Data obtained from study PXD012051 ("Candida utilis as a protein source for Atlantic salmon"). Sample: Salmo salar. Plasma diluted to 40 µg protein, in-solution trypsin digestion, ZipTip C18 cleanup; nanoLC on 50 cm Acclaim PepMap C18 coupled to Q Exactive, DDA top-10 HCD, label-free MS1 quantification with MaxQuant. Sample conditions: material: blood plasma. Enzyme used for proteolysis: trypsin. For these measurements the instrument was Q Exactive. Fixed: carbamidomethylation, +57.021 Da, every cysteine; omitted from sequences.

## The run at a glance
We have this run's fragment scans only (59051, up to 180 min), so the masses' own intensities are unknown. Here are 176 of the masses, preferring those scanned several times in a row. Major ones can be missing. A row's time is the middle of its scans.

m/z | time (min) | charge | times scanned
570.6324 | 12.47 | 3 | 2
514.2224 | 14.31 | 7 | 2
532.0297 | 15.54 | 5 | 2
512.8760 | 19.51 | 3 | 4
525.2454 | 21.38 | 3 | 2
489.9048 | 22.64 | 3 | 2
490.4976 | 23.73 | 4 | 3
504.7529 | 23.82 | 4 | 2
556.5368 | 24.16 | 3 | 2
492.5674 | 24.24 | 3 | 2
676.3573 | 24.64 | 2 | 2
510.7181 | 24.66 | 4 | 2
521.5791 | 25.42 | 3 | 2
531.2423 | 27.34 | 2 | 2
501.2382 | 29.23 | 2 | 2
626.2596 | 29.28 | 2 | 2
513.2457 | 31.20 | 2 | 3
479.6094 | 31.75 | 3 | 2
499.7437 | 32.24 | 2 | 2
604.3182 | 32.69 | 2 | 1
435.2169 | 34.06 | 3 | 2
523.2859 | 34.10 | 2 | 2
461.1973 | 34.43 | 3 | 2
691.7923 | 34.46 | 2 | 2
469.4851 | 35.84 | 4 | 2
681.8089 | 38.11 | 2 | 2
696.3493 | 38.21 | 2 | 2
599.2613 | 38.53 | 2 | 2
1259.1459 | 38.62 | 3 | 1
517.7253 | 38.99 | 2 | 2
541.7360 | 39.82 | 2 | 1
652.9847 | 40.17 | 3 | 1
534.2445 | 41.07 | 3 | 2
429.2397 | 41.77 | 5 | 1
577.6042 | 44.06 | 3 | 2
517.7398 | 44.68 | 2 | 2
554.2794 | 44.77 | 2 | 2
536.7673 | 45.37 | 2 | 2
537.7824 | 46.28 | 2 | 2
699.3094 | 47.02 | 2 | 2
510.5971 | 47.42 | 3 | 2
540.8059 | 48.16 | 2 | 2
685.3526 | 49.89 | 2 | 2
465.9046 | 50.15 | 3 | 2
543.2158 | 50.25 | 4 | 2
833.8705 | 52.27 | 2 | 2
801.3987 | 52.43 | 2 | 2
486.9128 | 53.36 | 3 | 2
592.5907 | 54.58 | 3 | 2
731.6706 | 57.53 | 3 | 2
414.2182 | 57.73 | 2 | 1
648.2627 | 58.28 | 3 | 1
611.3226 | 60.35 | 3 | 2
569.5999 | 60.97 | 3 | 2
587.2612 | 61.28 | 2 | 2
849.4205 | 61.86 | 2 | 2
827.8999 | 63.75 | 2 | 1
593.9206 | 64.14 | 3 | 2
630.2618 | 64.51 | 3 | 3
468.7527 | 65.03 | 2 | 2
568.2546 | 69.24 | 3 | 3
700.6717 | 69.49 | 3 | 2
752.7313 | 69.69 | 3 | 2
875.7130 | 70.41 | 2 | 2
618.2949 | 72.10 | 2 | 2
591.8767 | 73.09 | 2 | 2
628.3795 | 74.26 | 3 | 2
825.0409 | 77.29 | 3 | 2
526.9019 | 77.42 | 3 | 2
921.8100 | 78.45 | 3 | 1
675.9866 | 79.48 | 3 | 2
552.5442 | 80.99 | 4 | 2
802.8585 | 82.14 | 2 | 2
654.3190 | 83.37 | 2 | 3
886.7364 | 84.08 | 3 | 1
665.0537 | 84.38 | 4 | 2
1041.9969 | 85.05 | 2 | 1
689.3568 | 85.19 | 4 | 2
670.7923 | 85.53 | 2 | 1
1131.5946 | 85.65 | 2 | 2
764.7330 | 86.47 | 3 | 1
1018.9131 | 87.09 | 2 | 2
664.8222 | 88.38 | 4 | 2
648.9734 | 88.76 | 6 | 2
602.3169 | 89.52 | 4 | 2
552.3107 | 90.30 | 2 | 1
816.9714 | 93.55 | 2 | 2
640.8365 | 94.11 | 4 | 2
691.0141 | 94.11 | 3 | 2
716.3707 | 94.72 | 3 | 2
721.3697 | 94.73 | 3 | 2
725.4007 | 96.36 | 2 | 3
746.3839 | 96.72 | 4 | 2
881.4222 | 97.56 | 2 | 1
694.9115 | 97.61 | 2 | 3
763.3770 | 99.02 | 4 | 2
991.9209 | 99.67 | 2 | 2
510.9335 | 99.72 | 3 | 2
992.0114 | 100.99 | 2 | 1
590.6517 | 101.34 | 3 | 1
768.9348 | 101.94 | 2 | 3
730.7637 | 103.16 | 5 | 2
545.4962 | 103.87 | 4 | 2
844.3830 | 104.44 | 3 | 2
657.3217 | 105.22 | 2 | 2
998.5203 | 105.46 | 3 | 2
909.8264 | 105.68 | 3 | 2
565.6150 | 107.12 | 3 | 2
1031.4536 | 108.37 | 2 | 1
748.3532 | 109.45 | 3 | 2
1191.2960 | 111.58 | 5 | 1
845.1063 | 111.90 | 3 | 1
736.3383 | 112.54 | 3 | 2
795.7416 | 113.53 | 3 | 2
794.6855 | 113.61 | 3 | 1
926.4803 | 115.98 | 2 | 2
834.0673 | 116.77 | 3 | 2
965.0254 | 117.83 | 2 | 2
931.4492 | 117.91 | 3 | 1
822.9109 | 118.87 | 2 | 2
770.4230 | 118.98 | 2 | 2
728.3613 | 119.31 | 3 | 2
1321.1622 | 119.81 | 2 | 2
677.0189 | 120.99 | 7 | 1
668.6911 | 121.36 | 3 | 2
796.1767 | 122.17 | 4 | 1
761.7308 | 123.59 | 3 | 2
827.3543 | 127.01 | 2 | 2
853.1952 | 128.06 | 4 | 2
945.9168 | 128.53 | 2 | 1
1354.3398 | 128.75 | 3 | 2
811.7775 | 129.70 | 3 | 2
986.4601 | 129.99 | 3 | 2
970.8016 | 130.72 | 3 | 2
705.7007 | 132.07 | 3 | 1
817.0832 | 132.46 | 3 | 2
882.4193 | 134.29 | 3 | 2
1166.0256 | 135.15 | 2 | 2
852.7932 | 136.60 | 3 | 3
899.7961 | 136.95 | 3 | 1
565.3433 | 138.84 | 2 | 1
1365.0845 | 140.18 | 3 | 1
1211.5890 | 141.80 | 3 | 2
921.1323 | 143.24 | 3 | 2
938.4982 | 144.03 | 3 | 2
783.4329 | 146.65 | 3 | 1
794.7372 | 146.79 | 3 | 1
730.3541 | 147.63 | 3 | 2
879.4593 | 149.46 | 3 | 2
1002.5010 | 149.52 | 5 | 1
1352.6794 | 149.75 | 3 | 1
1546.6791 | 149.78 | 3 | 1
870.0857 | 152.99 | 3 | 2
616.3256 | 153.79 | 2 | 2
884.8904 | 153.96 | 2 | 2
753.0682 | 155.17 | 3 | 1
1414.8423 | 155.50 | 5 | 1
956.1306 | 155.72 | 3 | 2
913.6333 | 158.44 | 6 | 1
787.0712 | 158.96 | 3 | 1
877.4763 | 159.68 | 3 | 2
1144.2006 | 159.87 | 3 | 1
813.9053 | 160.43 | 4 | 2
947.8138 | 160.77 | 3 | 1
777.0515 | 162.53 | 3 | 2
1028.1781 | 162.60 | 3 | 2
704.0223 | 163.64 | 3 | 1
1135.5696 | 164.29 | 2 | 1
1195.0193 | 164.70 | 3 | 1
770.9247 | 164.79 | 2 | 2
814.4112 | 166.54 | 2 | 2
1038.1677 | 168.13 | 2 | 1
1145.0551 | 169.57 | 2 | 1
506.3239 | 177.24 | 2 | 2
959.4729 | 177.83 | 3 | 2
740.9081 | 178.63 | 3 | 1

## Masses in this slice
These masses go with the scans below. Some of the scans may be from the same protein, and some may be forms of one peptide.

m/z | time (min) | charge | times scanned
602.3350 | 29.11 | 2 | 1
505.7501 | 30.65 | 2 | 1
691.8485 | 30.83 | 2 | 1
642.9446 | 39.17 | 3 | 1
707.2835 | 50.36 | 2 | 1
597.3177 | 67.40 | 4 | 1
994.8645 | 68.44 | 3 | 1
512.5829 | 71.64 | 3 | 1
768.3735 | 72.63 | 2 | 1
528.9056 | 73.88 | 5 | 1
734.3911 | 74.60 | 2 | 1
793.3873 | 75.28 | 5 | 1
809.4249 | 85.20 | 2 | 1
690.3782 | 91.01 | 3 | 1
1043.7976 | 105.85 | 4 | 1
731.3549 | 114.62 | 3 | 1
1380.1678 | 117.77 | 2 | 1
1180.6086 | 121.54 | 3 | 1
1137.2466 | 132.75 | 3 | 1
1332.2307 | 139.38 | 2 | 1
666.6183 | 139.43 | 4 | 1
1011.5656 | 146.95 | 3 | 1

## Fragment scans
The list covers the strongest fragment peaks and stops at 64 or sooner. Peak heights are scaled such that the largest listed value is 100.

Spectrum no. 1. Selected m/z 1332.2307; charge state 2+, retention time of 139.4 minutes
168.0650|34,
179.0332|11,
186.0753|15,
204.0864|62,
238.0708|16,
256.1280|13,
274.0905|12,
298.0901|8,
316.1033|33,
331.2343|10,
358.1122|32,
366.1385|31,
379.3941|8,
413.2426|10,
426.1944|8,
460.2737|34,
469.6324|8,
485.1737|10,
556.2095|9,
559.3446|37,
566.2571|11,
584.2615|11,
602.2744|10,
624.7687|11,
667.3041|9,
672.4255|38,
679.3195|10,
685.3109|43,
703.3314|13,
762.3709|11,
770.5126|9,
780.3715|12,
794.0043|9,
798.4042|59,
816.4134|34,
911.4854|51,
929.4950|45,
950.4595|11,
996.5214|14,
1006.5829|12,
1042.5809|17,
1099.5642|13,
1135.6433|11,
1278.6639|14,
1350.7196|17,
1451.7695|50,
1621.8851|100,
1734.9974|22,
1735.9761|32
Call: LPGTSTSATLIGLTSGASYNVIVEALK
ID confidence: 90%
Could also be: none in contention
Source protein: Fibronectin (LOC100380696, A0ABM3D8R4)
Ion assignments:
  256.1280 PGT internal
  331.2343 y3
  413.2426 IVEA internal
  460.2737 y4
  559.3446 y5
  672.4255 y6
  798.4042 b9-H2O
  816.4134 b9
  911.4854 b10-H2O
  929.4950 b10
  1042.5809 b11
  1135.6433 y10
  1350.7196 y13
  1451.7695 y14
  1621.8851 y16
  1734.9974 y17

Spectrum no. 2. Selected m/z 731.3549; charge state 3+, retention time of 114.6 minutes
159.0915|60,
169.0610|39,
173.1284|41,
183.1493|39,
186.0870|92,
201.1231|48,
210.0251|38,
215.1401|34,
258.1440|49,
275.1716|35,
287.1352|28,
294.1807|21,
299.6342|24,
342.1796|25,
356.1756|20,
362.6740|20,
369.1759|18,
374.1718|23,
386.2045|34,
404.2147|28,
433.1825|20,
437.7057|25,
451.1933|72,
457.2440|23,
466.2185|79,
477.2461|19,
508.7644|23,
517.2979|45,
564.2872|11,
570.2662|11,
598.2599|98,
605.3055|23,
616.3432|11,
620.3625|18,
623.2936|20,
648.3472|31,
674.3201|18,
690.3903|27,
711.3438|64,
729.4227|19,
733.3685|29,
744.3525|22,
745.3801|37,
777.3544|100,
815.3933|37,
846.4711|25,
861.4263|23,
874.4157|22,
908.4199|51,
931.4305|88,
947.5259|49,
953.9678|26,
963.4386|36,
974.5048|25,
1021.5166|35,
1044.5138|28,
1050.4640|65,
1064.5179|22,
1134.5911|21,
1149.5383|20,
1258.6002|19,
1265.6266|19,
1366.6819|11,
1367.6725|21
Call: ANTPSAFHTMLIEMMLEQK
ID confidence: 99%
Could also be: none in contention
Source protein: Complement C1q-like protein 2 (LOC106585649, A0A1S3PIR5)
Ion assignments:
  169.0610 b2-NH3
  186.0870 b2
  258.1440 y2-NH3
  275.1716 y2
  287.1352 b3
  374.1718 IEM internal
  386.2045 y3-H2O
  404.2147 y3
  517.2979 y4
  861.4263 y14²⁺
  908.4199 y7
  1021.5166 y8
  1134.5911 y9
  1265.6266 y10
  1366.6819 y11

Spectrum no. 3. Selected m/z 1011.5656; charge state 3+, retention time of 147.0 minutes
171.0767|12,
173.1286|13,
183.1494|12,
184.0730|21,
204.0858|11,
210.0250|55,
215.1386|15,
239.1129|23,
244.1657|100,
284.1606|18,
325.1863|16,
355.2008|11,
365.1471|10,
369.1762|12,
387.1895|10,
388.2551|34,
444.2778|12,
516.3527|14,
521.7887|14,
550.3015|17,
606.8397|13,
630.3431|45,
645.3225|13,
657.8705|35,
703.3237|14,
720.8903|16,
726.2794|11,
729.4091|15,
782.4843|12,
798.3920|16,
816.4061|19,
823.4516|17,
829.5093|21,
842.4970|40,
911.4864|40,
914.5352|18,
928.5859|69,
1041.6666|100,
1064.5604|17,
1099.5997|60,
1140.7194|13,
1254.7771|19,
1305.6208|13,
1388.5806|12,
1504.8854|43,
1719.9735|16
Against scan 1, the neutral mass is about 369.23 Da heavier. The peaks in common include that scan's b9. Shifted by that mass: that scan's y4 to 829.5093 (y8 here), y5 to 928.5859 (y9 here), y6 to 1041.6666 (y10 here), y10 to 1504.8854 (y14 here), y13 to 1719.9735 (y17 here).
Call: LPGTSTSATLIGLTSGASYNVIVEALKGALK
ID confidence: 90%
Could also be: none in contention
Source protein: Fibronectin (LOC100380696, A0ABM3D8R4)
Ion assignments:
  183.1494 a2
  215.1386 TL internal
  365.1471 SYN internal
  388.2551 y4
  516.3527 y5
  798.3920 b9-H2O
  816.4061 b9
  829.5093 y8
  911.4864 b10-H2O
  928.5859 y9
  1041.6666 y10
  1099.5997 b12
  1140.7194 y11
  1254.7771 y12
  1504.8854 y14
  1719.9735 y17

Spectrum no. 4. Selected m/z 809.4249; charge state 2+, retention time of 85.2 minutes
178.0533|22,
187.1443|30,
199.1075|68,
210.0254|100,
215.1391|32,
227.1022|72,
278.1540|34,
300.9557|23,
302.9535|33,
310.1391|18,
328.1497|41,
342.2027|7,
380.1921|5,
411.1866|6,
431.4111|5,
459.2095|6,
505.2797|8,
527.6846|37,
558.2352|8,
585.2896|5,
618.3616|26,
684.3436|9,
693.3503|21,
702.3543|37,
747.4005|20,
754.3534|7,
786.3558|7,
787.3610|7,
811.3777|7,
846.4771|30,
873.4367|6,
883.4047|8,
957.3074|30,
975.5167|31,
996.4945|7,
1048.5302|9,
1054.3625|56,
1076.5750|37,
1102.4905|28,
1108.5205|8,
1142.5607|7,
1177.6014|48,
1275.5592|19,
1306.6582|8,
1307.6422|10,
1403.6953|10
Call: ITPETTEVELNIMK
ID confidence: 99%
Could also be: none in contention
Source protein: Digestive cysteine proteinase 1 (CYSP2, B5X4D9)
Ion assignments:
  187.1443 a2
  215.1391 b2
  278.1540 y2
  310.1391 TPE-H2O internal
  328.1497 TPE internal
  342.2027 VEL internal
  459.2095 TEVE internal
  505.2797 y4
  618.3616 y5
  693.3503 y12-H2O²⁺
  702.3543 y12²⁺
  747.4005 y6
  754.3534 b7-H2O
  846.4771 y7
  975.5167 y8
  1076.5750 y9
  1177.6014 y10
  1306.6582 y11
  1403.6953 y12

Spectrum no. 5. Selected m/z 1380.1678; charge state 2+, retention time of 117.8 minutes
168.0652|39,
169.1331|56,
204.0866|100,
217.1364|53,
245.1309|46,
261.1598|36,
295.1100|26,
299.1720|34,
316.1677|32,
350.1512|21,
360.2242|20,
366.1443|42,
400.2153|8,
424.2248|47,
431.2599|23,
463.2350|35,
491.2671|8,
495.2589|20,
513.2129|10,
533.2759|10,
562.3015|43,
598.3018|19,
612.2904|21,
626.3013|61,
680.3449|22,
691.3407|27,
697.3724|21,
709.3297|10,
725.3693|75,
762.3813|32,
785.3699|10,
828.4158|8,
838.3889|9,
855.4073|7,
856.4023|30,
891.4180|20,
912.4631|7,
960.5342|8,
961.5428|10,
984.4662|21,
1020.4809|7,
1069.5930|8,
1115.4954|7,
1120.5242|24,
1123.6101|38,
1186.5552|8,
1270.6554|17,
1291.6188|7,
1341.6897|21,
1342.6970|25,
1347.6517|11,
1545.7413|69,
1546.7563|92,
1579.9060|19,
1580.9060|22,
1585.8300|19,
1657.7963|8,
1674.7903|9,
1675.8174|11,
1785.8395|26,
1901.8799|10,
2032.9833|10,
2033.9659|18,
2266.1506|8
Call: no reliable match

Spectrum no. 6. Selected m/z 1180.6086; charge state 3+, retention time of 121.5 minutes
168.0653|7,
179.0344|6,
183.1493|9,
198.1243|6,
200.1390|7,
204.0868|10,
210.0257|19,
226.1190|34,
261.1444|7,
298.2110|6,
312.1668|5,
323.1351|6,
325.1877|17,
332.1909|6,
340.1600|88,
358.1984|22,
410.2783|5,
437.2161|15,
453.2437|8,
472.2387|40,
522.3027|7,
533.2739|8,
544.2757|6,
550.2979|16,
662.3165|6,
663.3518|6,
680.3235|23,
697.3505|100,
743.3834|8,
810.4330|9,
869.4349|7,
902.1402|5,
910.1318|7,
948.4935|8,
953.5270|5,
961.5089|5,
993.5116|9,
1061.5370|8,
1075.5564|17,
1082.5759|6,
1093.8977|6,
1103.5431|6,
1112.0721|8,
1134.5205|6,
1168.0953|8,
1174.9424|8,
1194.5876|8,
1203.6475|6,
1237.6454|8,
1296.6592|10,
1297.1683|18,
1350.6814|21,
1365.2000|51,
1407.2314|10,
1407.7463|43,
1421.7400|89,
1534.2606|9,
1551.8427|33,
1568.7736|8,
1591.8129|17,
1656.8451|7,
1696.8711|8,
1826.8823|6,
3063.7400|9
Call: KVNIQCPIECLRPELLADALAEGHIPQNPLE selected as M+2
ID confidence: 90%
Could also be: none in contention
Source protein: Fibronectin (LOC100380696, A0ABM3D8R4)
Ion assignments:
  261.1444 y2
  298.2110 LLA internal
  325.1877 b3-NH3
  340.1600 PQN internal
  358.1984 y3
  437.2161 EGHI internal
  453.2437 IPQN internal
  472.2387 y4
  533.2739 b9-NH3²⁺
  550.2979 PQNPL internal
  680.3235 y6-NH3
  697.3505 y6
  743.3834 b6
  810.4330 y7
  869.4349 b14²⁺
  953.5270 b8
  1075.5564 b18²⁺
  1082.5759 b9
  1591.8129 b13-NH3
  1696.8711 y30-NH3²⁺

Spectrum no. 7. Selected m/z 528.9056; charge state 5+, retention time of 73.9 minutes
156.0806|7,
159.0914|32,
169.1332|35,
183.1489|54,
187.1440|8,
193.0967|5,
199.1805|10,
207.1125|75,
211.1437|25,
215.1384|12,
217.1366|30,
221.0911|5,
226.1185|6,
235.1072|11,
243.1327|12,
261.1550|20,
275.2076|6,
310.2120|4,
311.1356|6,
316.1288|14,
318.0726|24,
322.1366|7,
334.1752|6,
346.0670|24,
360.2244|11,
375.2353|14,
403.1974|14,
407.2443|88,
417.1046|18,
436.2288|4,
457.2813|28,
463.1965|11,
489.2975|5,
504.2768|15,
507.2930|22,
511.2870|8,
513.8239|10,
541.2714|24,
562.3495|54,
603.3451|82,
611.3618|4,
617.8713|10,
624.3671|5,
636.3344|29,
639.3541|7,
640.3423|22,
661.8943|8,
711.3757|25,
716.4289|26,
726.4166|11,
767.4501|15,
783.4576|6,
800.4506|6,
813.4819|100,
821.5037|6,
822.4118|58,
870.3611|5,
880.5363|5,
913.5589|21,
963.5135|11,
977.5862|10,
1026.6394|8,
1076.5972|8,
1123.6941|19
Call: AKVETITGYLIEAQPLGGSRPAIKK
ID confidence: 90%
Could also be: none in contention
Source protein: Fibronectin (LOC100380696, A0ABM3D8R4)
Ion assignments:
  275.2076 y2
  375.2353 y11³⁺
  457.2813 y9²⁺
  511.2870 b5-H2O
  513.8239 y10²⁺
  562.3495 y11²⁺
  617.8713 y12-NH3²⁺
  624.3671 b6-H2O
  661.8943 y13²⁺
  726.4166 y14²⁺
  800.4506 b8
  913.5589 y9
  963.5135 b9
  1026.6394 y10
  1076.5972 b10
  1123.6941 y11
Looks chimeric with: AYWEFVNK/2 at m/z 528.76, with b2 235.1072, y2 261.1550, y3 360.2244, y4 507.2930, y5 636.3344, y6 822.4118

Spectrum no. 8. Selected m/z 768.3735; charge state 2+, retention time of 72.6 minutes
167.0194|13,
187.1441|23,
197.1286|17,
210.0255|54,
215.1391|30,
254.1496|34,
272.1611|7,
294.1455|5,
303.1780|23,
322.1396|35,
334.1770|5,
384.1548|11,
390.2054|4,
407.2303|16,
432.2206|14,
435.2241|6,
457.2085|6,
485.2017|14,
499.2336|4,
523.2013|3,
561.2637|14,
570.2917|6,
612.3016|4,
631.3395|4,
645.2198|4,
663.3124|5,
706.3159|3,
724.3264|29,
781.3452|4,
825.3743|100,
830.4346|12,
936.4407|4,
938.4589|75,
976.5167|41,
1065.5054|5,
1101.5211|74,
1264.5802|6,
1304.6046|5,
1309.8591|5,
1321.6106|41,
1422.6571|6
Call: ITGYYITYEEAGR
ID confidence: 99%
Could also be: none in contention
Source protein: Fibronectin (LOC100380696, A0ABM3D8R4)
Ion assignments:
  187.1441 a2
  197.1286 b2-H2O
  215.1391 b2
  254.1496 b3-H2O
  272.1611 b3
  303.1780 y3
  322.1396 TGY internal
  384.1548 GYY internal
  407.2303 a4
  432.2206 y4
  435.2241 b4
  485.2017 TGYY internal
  523.2013 TYEE internal
  561.2637 y5
  706.3159 y6-H2O
  724.3264 y6
  825.3743 y7
  938.4589 y8
  1101.5211 y9
  1264.5802 y10
  1304.6046 b11
  1321.6106 y11
  1422.6571 y12

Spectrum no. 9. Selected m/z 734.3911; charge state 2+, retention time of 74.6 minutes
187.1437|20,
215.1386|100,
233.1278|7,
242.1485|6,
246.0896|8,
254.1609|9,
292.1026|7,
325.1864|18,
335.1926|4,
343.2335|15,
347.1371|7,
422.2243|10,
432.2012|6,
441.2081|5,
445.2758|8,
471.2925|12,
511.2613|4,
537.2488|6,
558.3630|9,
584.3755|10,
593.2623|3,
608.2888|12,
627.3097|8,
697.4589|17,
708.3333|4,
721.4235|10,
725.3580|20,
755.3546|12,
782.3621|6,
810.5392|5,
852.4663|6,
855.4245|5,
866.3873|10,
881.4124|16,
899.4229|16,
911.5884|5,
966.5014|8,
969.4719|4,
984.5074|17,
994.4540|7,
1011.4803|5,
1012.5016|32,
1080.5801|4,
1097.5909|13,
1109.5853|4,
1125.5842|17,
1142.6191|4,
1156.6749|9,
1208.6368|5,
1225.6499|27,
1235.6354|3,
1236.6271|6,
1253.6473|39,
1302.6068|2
Call: RPGAEVDSSLLQPV
ID confidence: 99%
Could also be: none in contention
Source protein: Fibronectin (LOC100380696, A0ABM3D8R4)
Ion assignments:
  215.1386 y2
  242.1485 LQ internal
  254.1609 b2
  325.1864 y3-H2O
  441.2081 b9-H2O²⁺
  511.2613 b5
  708.3333 b7-NH3
  725.3580 b7
  881.4124 b9-H2O
  899.4229 b9
  984.5074 a10
  1012.5016 b10
  1097.5909 a11
  1125.5842 b11
  1225.6499 a12
  1235.6354 b12-H2O
  1236.6271 b12-NH3
  1253.6473 b12

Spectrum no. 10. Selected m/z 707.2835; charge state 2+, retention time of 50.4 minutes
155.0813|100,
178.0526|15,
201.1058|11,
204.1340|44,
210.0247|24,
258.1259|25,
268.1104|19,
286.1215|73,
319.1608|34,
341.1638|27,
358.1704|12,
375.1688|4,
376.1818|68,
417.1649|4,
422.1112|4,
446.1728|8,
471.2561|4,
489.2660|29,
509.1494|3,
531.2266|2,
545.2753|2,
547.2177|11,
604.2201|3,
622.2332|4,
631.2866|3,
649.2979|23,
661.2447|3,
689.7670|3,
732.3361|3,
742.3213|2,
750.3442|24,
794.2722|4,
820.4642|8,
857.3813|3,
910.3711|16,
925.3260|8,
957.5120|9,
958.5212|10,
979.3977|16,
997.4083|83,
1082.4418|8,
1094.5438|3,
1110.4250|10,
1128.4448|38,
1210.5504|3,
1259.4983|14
Call: GPMMSCTCLGN[Deamidated]GK
ID confidence: 99%
Could also be: none in contention
Source protein: Fibronectin (LOC100380696, A0ABM3D8R4)
Ion assignments:
  155.0813 b2
  204.1340 y2
  258.1259 a3
  268.1104 b3-H2O
  286.1215 b3
  319.1608 y3
  358.1704 y4-H2O
  375.1688 TCL internal
  376.1818 y4
  417.1649 b4
  446.1728 CLGN[Deamidated] internal
  489.2660 y5
  509.1494 SCTC internal
  649.2979 y6
  732.3361 y7-H2O
  750.3442 y7
  910.3711 y8
  979.3977 y9-H2O
  997.4083 y9
  1128.4448 y10
  1259.4983 y11

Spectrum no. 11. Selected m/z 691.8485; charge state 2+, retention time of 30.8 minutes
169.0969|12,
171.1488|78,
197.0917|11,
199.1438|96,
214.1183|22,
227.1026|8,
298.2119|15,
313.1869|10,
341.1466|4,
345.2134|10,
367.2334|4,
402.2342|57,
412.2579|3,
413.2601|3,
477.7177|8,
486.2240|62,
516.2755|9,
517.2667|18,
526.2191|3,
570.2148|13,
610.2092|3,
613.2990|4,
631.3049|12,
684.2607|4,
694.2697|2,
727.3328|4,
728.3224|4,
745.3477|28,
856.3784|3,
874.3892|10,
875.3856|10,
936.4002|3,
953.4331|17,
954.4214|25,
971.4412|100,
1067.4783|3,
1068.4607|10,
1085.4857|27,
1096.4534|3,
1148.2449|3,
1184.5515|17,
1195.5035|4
Call: VVVNPENNN[Deamidated]GPTK
ID confidence: 85%
Could also be: VVVNPENN[Deamidated]NGPTK (15%)
These differ only in where the modification sits.
Source protein: Fibronectin (LOC100380696, A0ABM3D8R4)
Ion assignments (best match):
  171.1488 a2
  199.1438 b2
  214.1183 VN internal
  227.1026 PE internal
  298.2119 b3
  313.1869 VVN internal
  341.1466 NPE internal
  345.2134 y3
  402.2342 y4
  412.2579 b4
  486.2240 y9²⁺
  517.2667 y5
  570.2148 PENNN[Deamidated] internal
  613.2990 y6-H2O
  631.3049 y6
  727.3328 y7-H2O
  728.3224 y7-NH3
  745.3477 y7
  856.3784 y8-H2O
  874.3892 y8
  875.3856 y8 isotope
  953.4331 y9-H2O
  954.4214 y9-NH3
  971.4412 y9
  1067.4783 y10-H2O
  1068.4607 y10-NH3
  1085.4857 y10
  1184.5515 y11

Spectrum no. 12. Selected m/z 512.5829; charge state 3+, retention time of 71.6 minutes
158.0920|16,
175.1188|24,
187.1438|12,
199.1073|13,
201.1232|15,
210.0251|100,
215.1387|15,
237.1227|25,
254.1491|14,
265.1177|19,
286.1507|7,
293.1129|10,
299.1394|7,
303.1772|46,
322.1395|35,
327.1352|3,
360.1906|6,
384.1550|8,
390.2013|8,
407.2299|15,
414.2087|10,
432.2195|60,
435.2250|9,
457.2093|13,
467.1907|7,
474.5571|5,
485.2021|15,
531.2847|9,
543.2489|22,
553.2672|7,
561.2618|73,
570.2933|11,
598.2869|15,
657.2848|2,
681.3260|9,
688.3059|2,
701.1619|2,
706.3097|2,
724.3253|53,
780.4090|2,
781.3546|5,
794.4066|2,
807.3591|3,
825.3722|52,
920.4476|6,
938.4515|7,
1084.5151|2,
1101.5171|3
The same neutral mass as scan 8, in a different charge state. Shared peaks include scan 8's b4, y3, y4, y5, y6, y7, y8 and y9.
Call: ITGYYITYEEAGR
ID confidence: 99%
Could also be: none in contention
Source protein: Fibronectin (LOC100380696, A0ABM3D8R4)
Ion assignments:
  158.0920 y1-NH3
  175.1188 y1
  187.1438 a2
  215.1387 b2
  237.1227 TY-CO internal
  254.1491 b3-H2O
  265.1177 TY internal
  286.1507 y3-NH3
  293.1129 YE internal
  299.1394 YY-CO internal
  303.1772 y3
  322.1395 TGY internal
  327.1352 YY internal
  384.1550 GYY internal
  407.2299 a4
  414.2087 y4-H2O
  432.2195 y4
  435.2250 b4
  485.2021 TGYY internal
  543.2489 y5-H2O
  561.2618 y5
  570.2933 a5
  598.2869 b5
  706.3097 y6-H2O
  724.3253 y6
  794.4066 b7-H2O
  807.3591 y7-H2O
  825.3722 y7
  920.4476 y8-H2O
  938.4515 y8
  1101.5171 y9

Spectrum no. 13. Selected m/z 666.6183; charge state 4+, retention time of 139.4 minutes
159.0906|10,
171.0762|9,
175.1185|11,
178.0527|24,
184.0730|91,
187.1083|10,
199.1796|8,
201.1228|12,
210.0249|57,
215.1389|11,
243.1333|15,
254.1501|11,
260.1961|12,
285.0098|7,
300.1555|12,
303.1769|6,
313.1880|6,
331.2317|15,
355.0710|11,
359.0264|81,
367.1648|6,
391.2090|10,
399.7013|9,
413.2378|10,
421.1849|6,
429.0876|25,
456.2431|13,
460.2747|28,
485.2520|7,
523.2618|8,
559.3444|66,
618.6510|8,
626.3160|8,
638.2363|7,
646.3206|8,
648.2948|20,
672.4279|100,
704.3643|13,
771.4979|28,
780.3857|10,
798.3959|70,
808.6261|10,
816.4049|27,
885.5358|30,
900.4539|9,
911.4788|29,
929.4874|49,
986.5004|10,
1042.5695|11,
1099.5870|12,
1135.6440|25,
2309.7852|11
Same neutral mass as scan 1, in a different charge state and at about the same time. Recurring here: that scan's b9, b10, b11, y3, y4, y5, y6 and y10.
Call: LPGTSTSATLIGLTSGASYNVIVEALK
ID confidence: 99%
Could also be: none in contention
Source protein: Fibronectin (LOC100380696, A0ABM3D8R4)
Ion assignments:
  215.1389 TL internal
  260.1961 y2
  300.1555 VEA internal
  331.2317 y3
  413.2378 IVEA internal
  456.2431 b5
  460.2747 y4
  559.3444 y5
  626.3160 b7-H2O
  672.4279 y6
  771.4979 y7
  798.3959 b9-H2O
  816.4049 b9
  885.5358 y8
  911.4788 b10-H2O
  929.4874 b10
  1042.5695 b11
  1099.5870 b12
  1135.6440 y10

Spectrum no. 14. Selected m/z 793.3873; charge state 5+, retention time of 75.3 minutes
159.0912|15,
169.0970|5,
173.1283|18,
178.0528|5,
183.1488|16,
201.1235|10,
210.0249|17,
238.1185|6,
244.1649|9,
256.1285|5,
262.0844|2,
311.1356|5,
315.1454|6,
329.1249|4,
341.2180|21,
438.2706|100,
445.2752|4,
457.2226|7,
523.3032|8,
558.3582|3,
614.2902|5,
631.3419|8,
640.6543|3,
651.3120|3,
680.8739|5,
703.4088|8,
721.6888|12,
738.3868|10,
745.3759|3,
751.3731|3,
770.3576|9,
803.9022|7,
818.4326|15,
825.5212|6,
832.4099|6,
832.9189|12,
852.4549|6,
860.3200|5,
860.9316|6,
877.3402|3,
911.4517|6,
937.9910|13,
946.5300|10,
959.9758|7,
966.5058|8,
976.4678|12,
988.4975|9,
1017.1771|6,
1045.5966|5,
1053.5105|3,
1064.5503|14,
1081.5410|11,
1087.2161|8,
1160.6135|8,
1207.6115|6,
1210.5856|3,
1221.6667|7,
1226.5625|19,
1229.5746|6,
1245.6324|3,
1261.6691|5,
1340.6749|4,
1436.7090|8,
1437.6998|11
Call: GDSPASSTPIYVSH[Oxidation]KTDVEGPTNMDVTDVKDNTITVR
ID confidence: 50%
Could also be: GDSP[Oxidation]ASSTPIYVSHKTDVEGPTNMDVTDVKDNTITVR (20%); GDSPASSTP[Oxidation]IYVSHKTDVEGPTNMDVTDVKDNTITVR (20%)
These differ only in where the modification sits.
Source protein: Fibronectin (LOC100380696, A0ABM3D8R4)
Ion assignments (best match):
  238.1185 SPA-H2O internal
  256.1285 SPA internal
  523.3032 y9²⁺
  631.3419 y11²⁺
  680.8739 y12²⁺
  703.4088 y6
  738.3868 y13²⁺
  803.9022 y14²⁺
  818.4326 y7
  860.9316 y15²⁺
  911.4517 y16²⁺
  946.5300 y8
  959.9758 y17²⁺
  988.4975 y18²⁺
  1045.5966 y9
  1160.6135 y10
  1210.5856 y22²⁺
  1261.6691 y11

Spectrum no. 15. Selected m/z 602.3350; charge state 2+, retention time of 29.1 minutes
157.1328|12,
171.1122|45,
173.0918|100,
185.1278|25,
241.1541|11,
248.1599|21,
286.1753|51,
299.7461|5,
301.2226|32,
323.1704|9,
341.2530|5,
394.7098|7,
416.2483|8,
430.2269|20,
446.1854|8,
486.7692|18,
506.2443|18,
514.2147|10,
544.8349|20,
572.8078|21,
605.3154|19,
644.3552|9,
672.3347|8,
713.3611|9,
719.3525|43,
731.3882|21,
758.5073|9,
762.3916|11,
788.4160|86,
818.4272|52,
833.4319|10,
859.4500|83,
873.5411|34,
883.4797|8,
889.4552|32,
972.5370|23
Call: TAIVVGGMAQQK selected as M+1
ID confidence: 80%
Could also be: none in contention
Source protein: ATP-dependent RNA helicase (ddx24, A0A1S3SPK6), if the peptide is right
Ion assignments:
  173.0918 b2
  286.1753 b3
  605.3154 y5
  719.3525 y7
  818.4272 y8

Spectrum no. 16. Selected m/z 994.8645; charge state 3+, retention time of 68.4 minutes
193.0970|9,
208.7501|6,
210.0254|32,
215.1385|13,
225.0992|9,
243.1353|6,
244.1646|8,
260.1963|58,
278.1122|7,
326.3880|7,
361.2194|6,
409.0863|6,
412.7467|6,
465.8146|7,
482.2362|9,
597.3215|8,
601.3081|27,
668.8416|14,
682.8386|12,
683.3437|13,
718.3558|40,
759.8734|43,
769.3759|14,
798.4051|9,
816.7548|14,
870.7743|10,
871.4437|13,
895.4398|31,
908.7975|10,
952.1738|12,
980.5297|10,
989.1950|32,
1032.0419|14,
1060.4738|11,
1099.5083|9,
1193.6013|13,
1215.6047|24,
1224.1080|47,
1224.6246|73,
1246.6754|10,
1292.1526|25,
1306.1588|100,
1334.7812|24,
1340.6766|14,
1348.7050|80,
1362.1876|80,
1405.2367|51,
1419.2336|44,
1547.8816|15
Call: ELTPRPHAGQNYATISGLRPGTEYIIK
ID confidence: 90%
Could also be: none in contention
Source protein: Fibronectin (LOC100380696, A0ABM3D8R4)
Ion assignments:
  215.1385 a2
  243.1353 b2
  260.1963 y2
  601.3081 b11²⁺
  682.8386 b12²⁺
  683.3437 b12²⁺ isotope
  718.3558 b13²⁺
  759.8734 b14-H2O²⁺
  989.1950 precursor-NH3³⁺
  1032.0419 b19²⁺
  1215.6047 b23-NH3²⁺
  1224.1080 b23²⁺
  1362.1876 b25²⁺
  1547.8816 y14

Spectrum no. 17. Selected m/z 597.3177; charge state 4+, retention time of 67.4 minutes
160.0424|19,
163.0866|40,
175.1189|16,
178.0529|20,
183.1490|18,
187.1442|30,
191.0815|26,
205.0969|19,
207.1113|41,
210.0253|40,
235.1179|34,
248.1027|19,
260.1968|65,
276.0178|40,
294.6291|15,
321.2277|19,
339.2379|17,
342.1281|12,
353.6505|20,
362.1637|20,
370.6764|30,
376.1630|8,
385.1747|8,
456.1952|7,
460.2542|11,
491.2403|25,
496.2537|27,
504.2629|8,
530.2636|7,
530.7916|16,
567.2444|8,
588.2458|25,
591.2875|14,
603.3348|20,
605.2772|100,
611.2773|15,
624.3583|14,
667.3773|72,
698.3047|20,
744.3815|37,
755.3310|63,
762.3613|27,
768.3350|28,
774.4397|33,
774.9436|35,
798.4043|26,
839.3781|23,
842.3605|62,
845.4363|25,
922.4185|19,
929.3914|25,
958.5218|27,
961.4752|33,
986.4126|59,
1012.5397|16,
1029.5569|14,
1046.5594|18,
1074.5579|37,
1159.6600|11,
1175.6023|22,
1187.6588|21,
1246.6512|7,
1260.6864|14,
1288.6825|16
Call: PHAGQNYATISGLRPGTEYIIK
ID confidence: 90%
Could also be: none in contention
Source protein: Fibronectin (LOC100380696, A0ABM3D8R4)
Ion assignments:
  187.1442 y3²⁺
  235.1179 b2
  260.1968 y2
  294.6291 b6-NH3²⁺
  376.1630 b7-NH3²⁺
  491.2403 b5
  588.2458 b6-NH3
  605.2772 b6
  667.3773 y12²⁺
  768.3350 b7
  774.4397 y14²⁺
  774.9436 y14²⁺ isotope
  839.3781 b8
  922.4185 b9-H2O
  1012.5397 y18²⁺

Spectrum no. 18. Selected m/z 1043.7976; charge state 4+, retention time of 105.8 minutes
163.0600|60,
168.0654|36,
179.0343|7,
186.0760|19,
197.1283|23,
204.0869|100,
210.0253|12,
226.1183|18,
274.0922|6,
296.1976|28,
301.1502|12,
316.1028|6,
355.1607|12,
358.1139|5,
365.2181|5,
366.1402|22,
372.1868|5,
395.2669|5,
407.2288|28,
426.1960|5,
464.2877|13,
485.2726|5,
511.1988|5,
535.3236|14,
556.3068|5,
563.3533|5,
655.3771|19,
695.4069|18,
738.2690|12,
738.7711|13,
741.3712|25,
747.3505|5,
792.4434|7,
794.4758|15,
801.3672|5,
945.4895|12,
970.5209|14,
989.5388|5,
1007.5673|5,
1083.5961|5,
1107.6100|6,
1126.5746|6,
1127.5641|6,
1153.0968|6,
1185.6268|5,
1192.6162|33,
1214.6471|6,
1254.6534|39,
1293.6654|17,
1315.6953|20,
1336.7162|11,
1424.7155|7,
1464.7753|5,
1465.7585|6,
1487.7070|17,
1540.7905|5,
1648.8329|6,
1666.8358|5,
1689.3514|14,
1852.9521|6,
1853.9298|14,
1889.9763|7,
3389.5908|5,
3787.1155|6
Call: VPVVSVNVPGGSPFGFPEKDTGIPQEAQTQTTIAWKPYK selected as M+2
ID confidence: 90%
Could also be: none in contention
Source protein: Fibronectin (LOC100380696, A0ABM3D8R4)
Ion assignments:
  197.1283 b2
  296.1976 b3
  301.1502 SVN internal
  355.1607 PQE internal
  395.2669 b4
  407.2288 y3
  426.1960 PQEA internal
  464.2877 b5-H2O
  535.3236 y4
  563.3533 b6-H2O
  695.4069 b7
  792.4434 y6
  794.4758 b8
  945.4895 y16²⁺
  989.5388 y8-NH3
  1107.6100 y9
  1315.6953 y23²⁺
  1336.7162 b14
  1464.7753 y12
  1540.7905 b16
  1889.9763 y16

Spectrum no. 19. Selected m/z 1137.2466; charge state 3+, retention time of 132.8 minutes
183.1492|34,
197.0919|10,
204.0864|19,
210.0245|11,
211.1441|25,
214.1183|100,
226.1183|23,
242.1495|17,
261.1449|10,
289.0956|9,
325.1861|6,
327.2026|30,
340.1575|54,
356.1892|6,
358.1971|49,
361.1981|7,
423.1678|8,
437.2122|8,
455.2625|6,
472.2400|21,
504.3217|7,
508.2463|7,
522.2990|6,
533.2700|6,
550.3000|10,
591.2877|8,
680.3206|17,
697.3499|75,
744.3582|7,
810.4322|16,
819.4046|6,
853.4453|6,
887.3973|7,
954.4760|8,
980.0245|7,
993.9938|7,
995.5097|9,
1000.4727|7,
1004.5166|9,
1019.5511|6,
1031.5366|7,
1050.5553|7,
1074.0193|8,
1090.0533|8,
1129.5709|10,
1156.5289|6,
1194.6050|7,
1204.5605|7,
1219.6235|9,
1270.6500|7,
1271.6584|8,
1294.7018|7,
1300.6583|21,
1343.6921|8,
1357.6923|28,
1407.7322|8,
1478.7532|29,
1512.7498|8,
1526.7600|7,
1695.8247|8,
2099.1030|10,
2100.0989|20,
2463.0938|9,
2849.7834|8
Call: VNIQCPIECLRPELLADALAEGHIPQNPLE
ID confidence: 90%
Could also be: none in contention
Source protein: Fibronectin (LOC100380696, A0ABM3D8R4)
Ion assignments:
  183.1492 PI-CO internal
  197.0919 b2-NH3
  211.1441 PI internal
  214.1183 b2
  226.1183 PQ internal
  242.1495 IQ internal
  261.1449 y2
  289.0956 QC internal
  325.1861 NPL internal
  327.2026 b3
  358.1971 y3
  437.2122 EGHI internal
  455.2625 b4
  472.2400 y4
  550.3000 PQNPL internal
  680.3206 y6-NH3
  697.3499 y6
  810.4322 y7
  954.4760 b8
  1004.5166 y9
  1194.6050 b21-H2O²⁺
  1219.6235 y22-H2O²⁺
  1300.6583 b23²⁺
  1526.7600 b27²⁺

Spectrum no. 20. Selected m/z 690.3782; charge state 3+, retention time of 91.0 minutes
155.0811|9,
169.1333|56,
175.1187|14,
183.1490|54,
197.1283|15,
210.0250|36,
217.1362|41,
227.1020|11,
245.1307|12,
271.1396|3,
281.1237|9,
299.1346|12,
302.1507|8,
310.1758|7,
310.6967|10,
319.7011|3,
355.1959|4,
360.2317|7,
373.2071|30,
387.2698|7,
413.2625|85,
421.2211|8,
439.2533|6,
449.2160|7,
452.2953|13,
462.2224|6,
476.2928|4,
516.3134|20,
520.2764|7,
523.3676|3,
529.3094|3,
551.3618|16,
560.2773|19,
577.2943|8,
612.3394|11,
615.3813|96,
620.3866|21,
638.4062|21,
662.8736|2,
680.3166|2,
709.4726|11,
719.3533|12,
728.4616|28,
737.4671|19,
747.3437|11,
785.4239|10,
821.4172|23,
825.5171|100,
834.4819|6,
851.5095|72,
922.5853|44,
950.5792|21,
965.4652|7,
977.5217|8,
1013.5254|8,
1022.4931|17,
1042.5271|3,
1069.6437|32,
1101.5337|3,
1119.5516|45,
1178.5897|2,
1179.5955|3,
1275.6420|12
Call: RVPVVSVNVPGGSPFGFPEK
ID confidence: 99%
Could also be: none in contention
Source protein: Fibronectin (LOC100380696, A0ABM3D8R4)
Ion assignments:
  299.1346 PGGS internal
  302.1507 PFG internal
  310.6967 b6-H2O²⁺
  319.7011 b6²⁺
  355.1959 y3-H2O
  360.2317 b7-H2O²⁺
  373.2071 y3
  449.2160 PFGF internal
  452.2953 b4
  520.2764 y4
  523.3676 a5
  551.3618 b5
  560.2773 y11²⁺
  577.2943 y5
  620.3866 b6-H2O
  638.4062 b6
  709.4726 a7
  737.4671 b7
  821.4172 y7
  834.4819 b8-NH3
  851.5095 b8
  922.5853 a9
  950.5792 b9
  965.4652 y9
  1022.4931 y10
  1101.5337 y11-H2O
  1119.5516 y11

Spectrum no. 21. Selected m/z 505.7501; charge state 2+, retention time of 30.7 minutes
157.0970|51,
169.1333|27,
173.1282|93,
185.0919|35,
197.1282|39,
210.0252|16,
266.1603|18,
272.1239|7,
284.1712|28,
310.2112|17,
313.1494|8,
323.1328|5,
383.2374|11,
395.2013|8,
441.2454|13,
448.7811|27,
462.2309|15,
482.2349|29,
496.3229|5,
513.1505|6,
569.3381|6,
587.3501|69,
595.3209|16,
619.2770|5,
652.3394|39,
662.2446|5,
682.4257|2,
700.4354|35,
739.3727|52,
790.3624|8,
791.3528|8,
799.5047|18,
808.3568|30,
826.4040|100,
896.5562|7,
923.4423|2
Call: SPSSGLSGYR
ID confidence: 99%
Could also be: none in contention
Source protein: Fibronectin (LOC100380696, A0ABM3D8R4)
Ion assignments:
  157.0970 a2
  185.0919 b2
  272.1239 b3
  395.2013 y3
  462.2309 y9²⁺
  482.2349 y4
  595.3209 y5
  652.3394 y6
  739.3727 y7
  826.4040 y8

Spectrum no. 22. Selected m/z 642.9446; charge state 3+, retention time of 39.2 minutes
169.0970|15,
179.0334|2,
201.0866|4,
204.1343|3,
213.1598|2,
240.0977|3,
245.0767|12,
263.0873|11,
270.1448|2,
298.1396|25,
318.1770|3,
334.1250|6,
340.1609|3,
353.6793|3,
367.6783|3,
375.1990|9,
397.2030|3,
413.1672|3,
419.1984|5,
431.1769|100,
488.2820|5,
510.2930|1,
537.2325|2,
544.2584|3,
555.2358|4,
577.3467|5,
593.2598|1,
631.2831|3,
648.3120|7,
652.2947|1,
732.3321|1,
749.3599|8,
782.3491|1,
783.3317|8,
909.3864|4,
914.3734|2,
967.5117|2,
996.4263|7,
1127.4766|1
Call: QEEKGPMMSCTCLGNGK
ID confidence: 99%
Could also be: none in contention
Source protein: Fibronectin (LOC100380696, A0ABM3D8R4)
Ion assignments:
  204.1343 y2
  240.0977 b2-H2O
  318.1770 y3
  375.1990 y4
  488.2820 y5
  555.2358 b5-NH3
  631.2831 y6-NH3
  648.3120 y6
  652.2947 b6-NH3
  732.3321 y7-NH3
  749.3599 y7
  782.3491 b7-H2O
  783.3317 b7-NH3
  909.3864 y8
  914.3734 b8-NH3
  996.4263 y9

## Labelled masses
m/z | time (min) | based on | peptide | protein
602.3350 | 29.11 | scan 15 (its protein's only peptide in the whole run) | TAIVVGGMAQQK selected as M+1 (uncertain) | ddx24, if the peptide is right (rests on one peptide)
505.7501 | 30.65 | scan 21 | SPSSGLSGYR | Fibronectin (A0ABM3D8R4)
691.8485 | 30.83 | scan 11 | VVVNPENNN[Deamidated]GPTK (site uncertain) | Fibronectin (A0ABM3D8R4)
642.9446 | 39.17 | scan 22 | QEEKGPMMSCTCLGNGK | Fibronectin (A0ABM3D8R4)
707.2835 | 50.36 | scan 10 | GPMMSCTCLGN[Deamidated]GK | Fibronectin (A0ABM3D8R4)
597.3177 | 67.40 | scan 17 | PHAGQNYATISGLRPGTEYIIK | Fibronectin (A0ABM3D8R4)
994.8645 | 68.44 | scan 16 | ELTPRPHAGQNYATISGLRPGTEYIIK | Fibronectin (A0ABM3D8R4)
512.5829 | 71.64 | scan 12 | ITGYYITYEEAGR | Fibronectin (A0ABM3D8R4)
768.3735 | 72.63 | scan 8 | ITGYYITYEEAGR | Fibronectin (A0ABM3D8R4)
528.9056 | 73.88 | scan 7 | AKVETITGYLIEAQPLGGSRPAIKK | Fibronectin (A0ABM3D8R4)
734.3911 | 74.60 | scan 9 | RPGAEVDSSLLQPV | Fibronectin (A0ABM3D8R4)
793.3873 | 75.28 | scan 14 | GDSPASSTPIYVSH[Oxidation]KTDVEGPTNMDVTDVKDNTITVR (site uncertain) | Fibronectin (A0ABM3D8R4)
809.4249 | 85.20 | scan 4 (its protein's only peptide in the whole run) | ITPETTEVELNIMK | CYSP2 (rests on one peptide)
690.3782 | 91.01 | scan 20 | RVPVVSVNVPGGSPFGFPEK | Fibronectin (A0ABM3D8R4)
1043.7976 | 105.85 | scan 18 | VPVVSVNVPGGSPFGFPEKDTGIPQEAQTQTTIAWKPYK selected as M+2 | Fibronectin (A0ABM3D8R4)
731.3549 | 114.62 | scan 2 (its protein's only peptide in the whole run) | ANTPSAFHTMLIEMMLEQK | Complement C1q-like protein 2 (A0A1S3PIR5) (rests on one peptide)
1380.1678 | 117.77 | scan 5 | unknown | -
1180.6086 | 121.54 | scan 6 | KVNIQCPIECLRPELLADALAEGHIPQNPLE selected as M+2 | Fibronectin (A0ABM3D8R4)
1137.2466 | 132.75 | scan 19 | VNIQCPIECLRPELLADALAEGHIPQNPLE | Fibronectin (A0ABM3D8R4)
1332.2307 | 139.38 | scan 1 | LPGTSTSATLIGLTSGASYNVIVEALK | Fibronectin (A0ABM3D8R4)
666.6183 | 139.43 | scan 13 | LPGTSTSATLIGLTSGASYNVIVEALK | Fibronectin (A0ABM3D8R4)
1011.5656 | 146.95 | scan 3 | LPGTSTSATLIGLTSGASYNVIVEALKGALK | Fibronectin (A0ABM3D8R4)

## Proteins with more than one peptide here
- Scans 1, 3, 6, 7, 8, 9, 10, 11, 12, 13, 14, 16, 17, 18, 19, 20, 21 and 22: 16 peptides of Fibronectin (LOC100380696, A0ABM3D8R4). These scans cover residues 1629-1665, 1849-1871, 1941-1965, 2039-2051, 2056-2082, 2190-2229, 2253-2283, 2370-2386, 2438-2451 and 2462-2492 of its 2492 residues.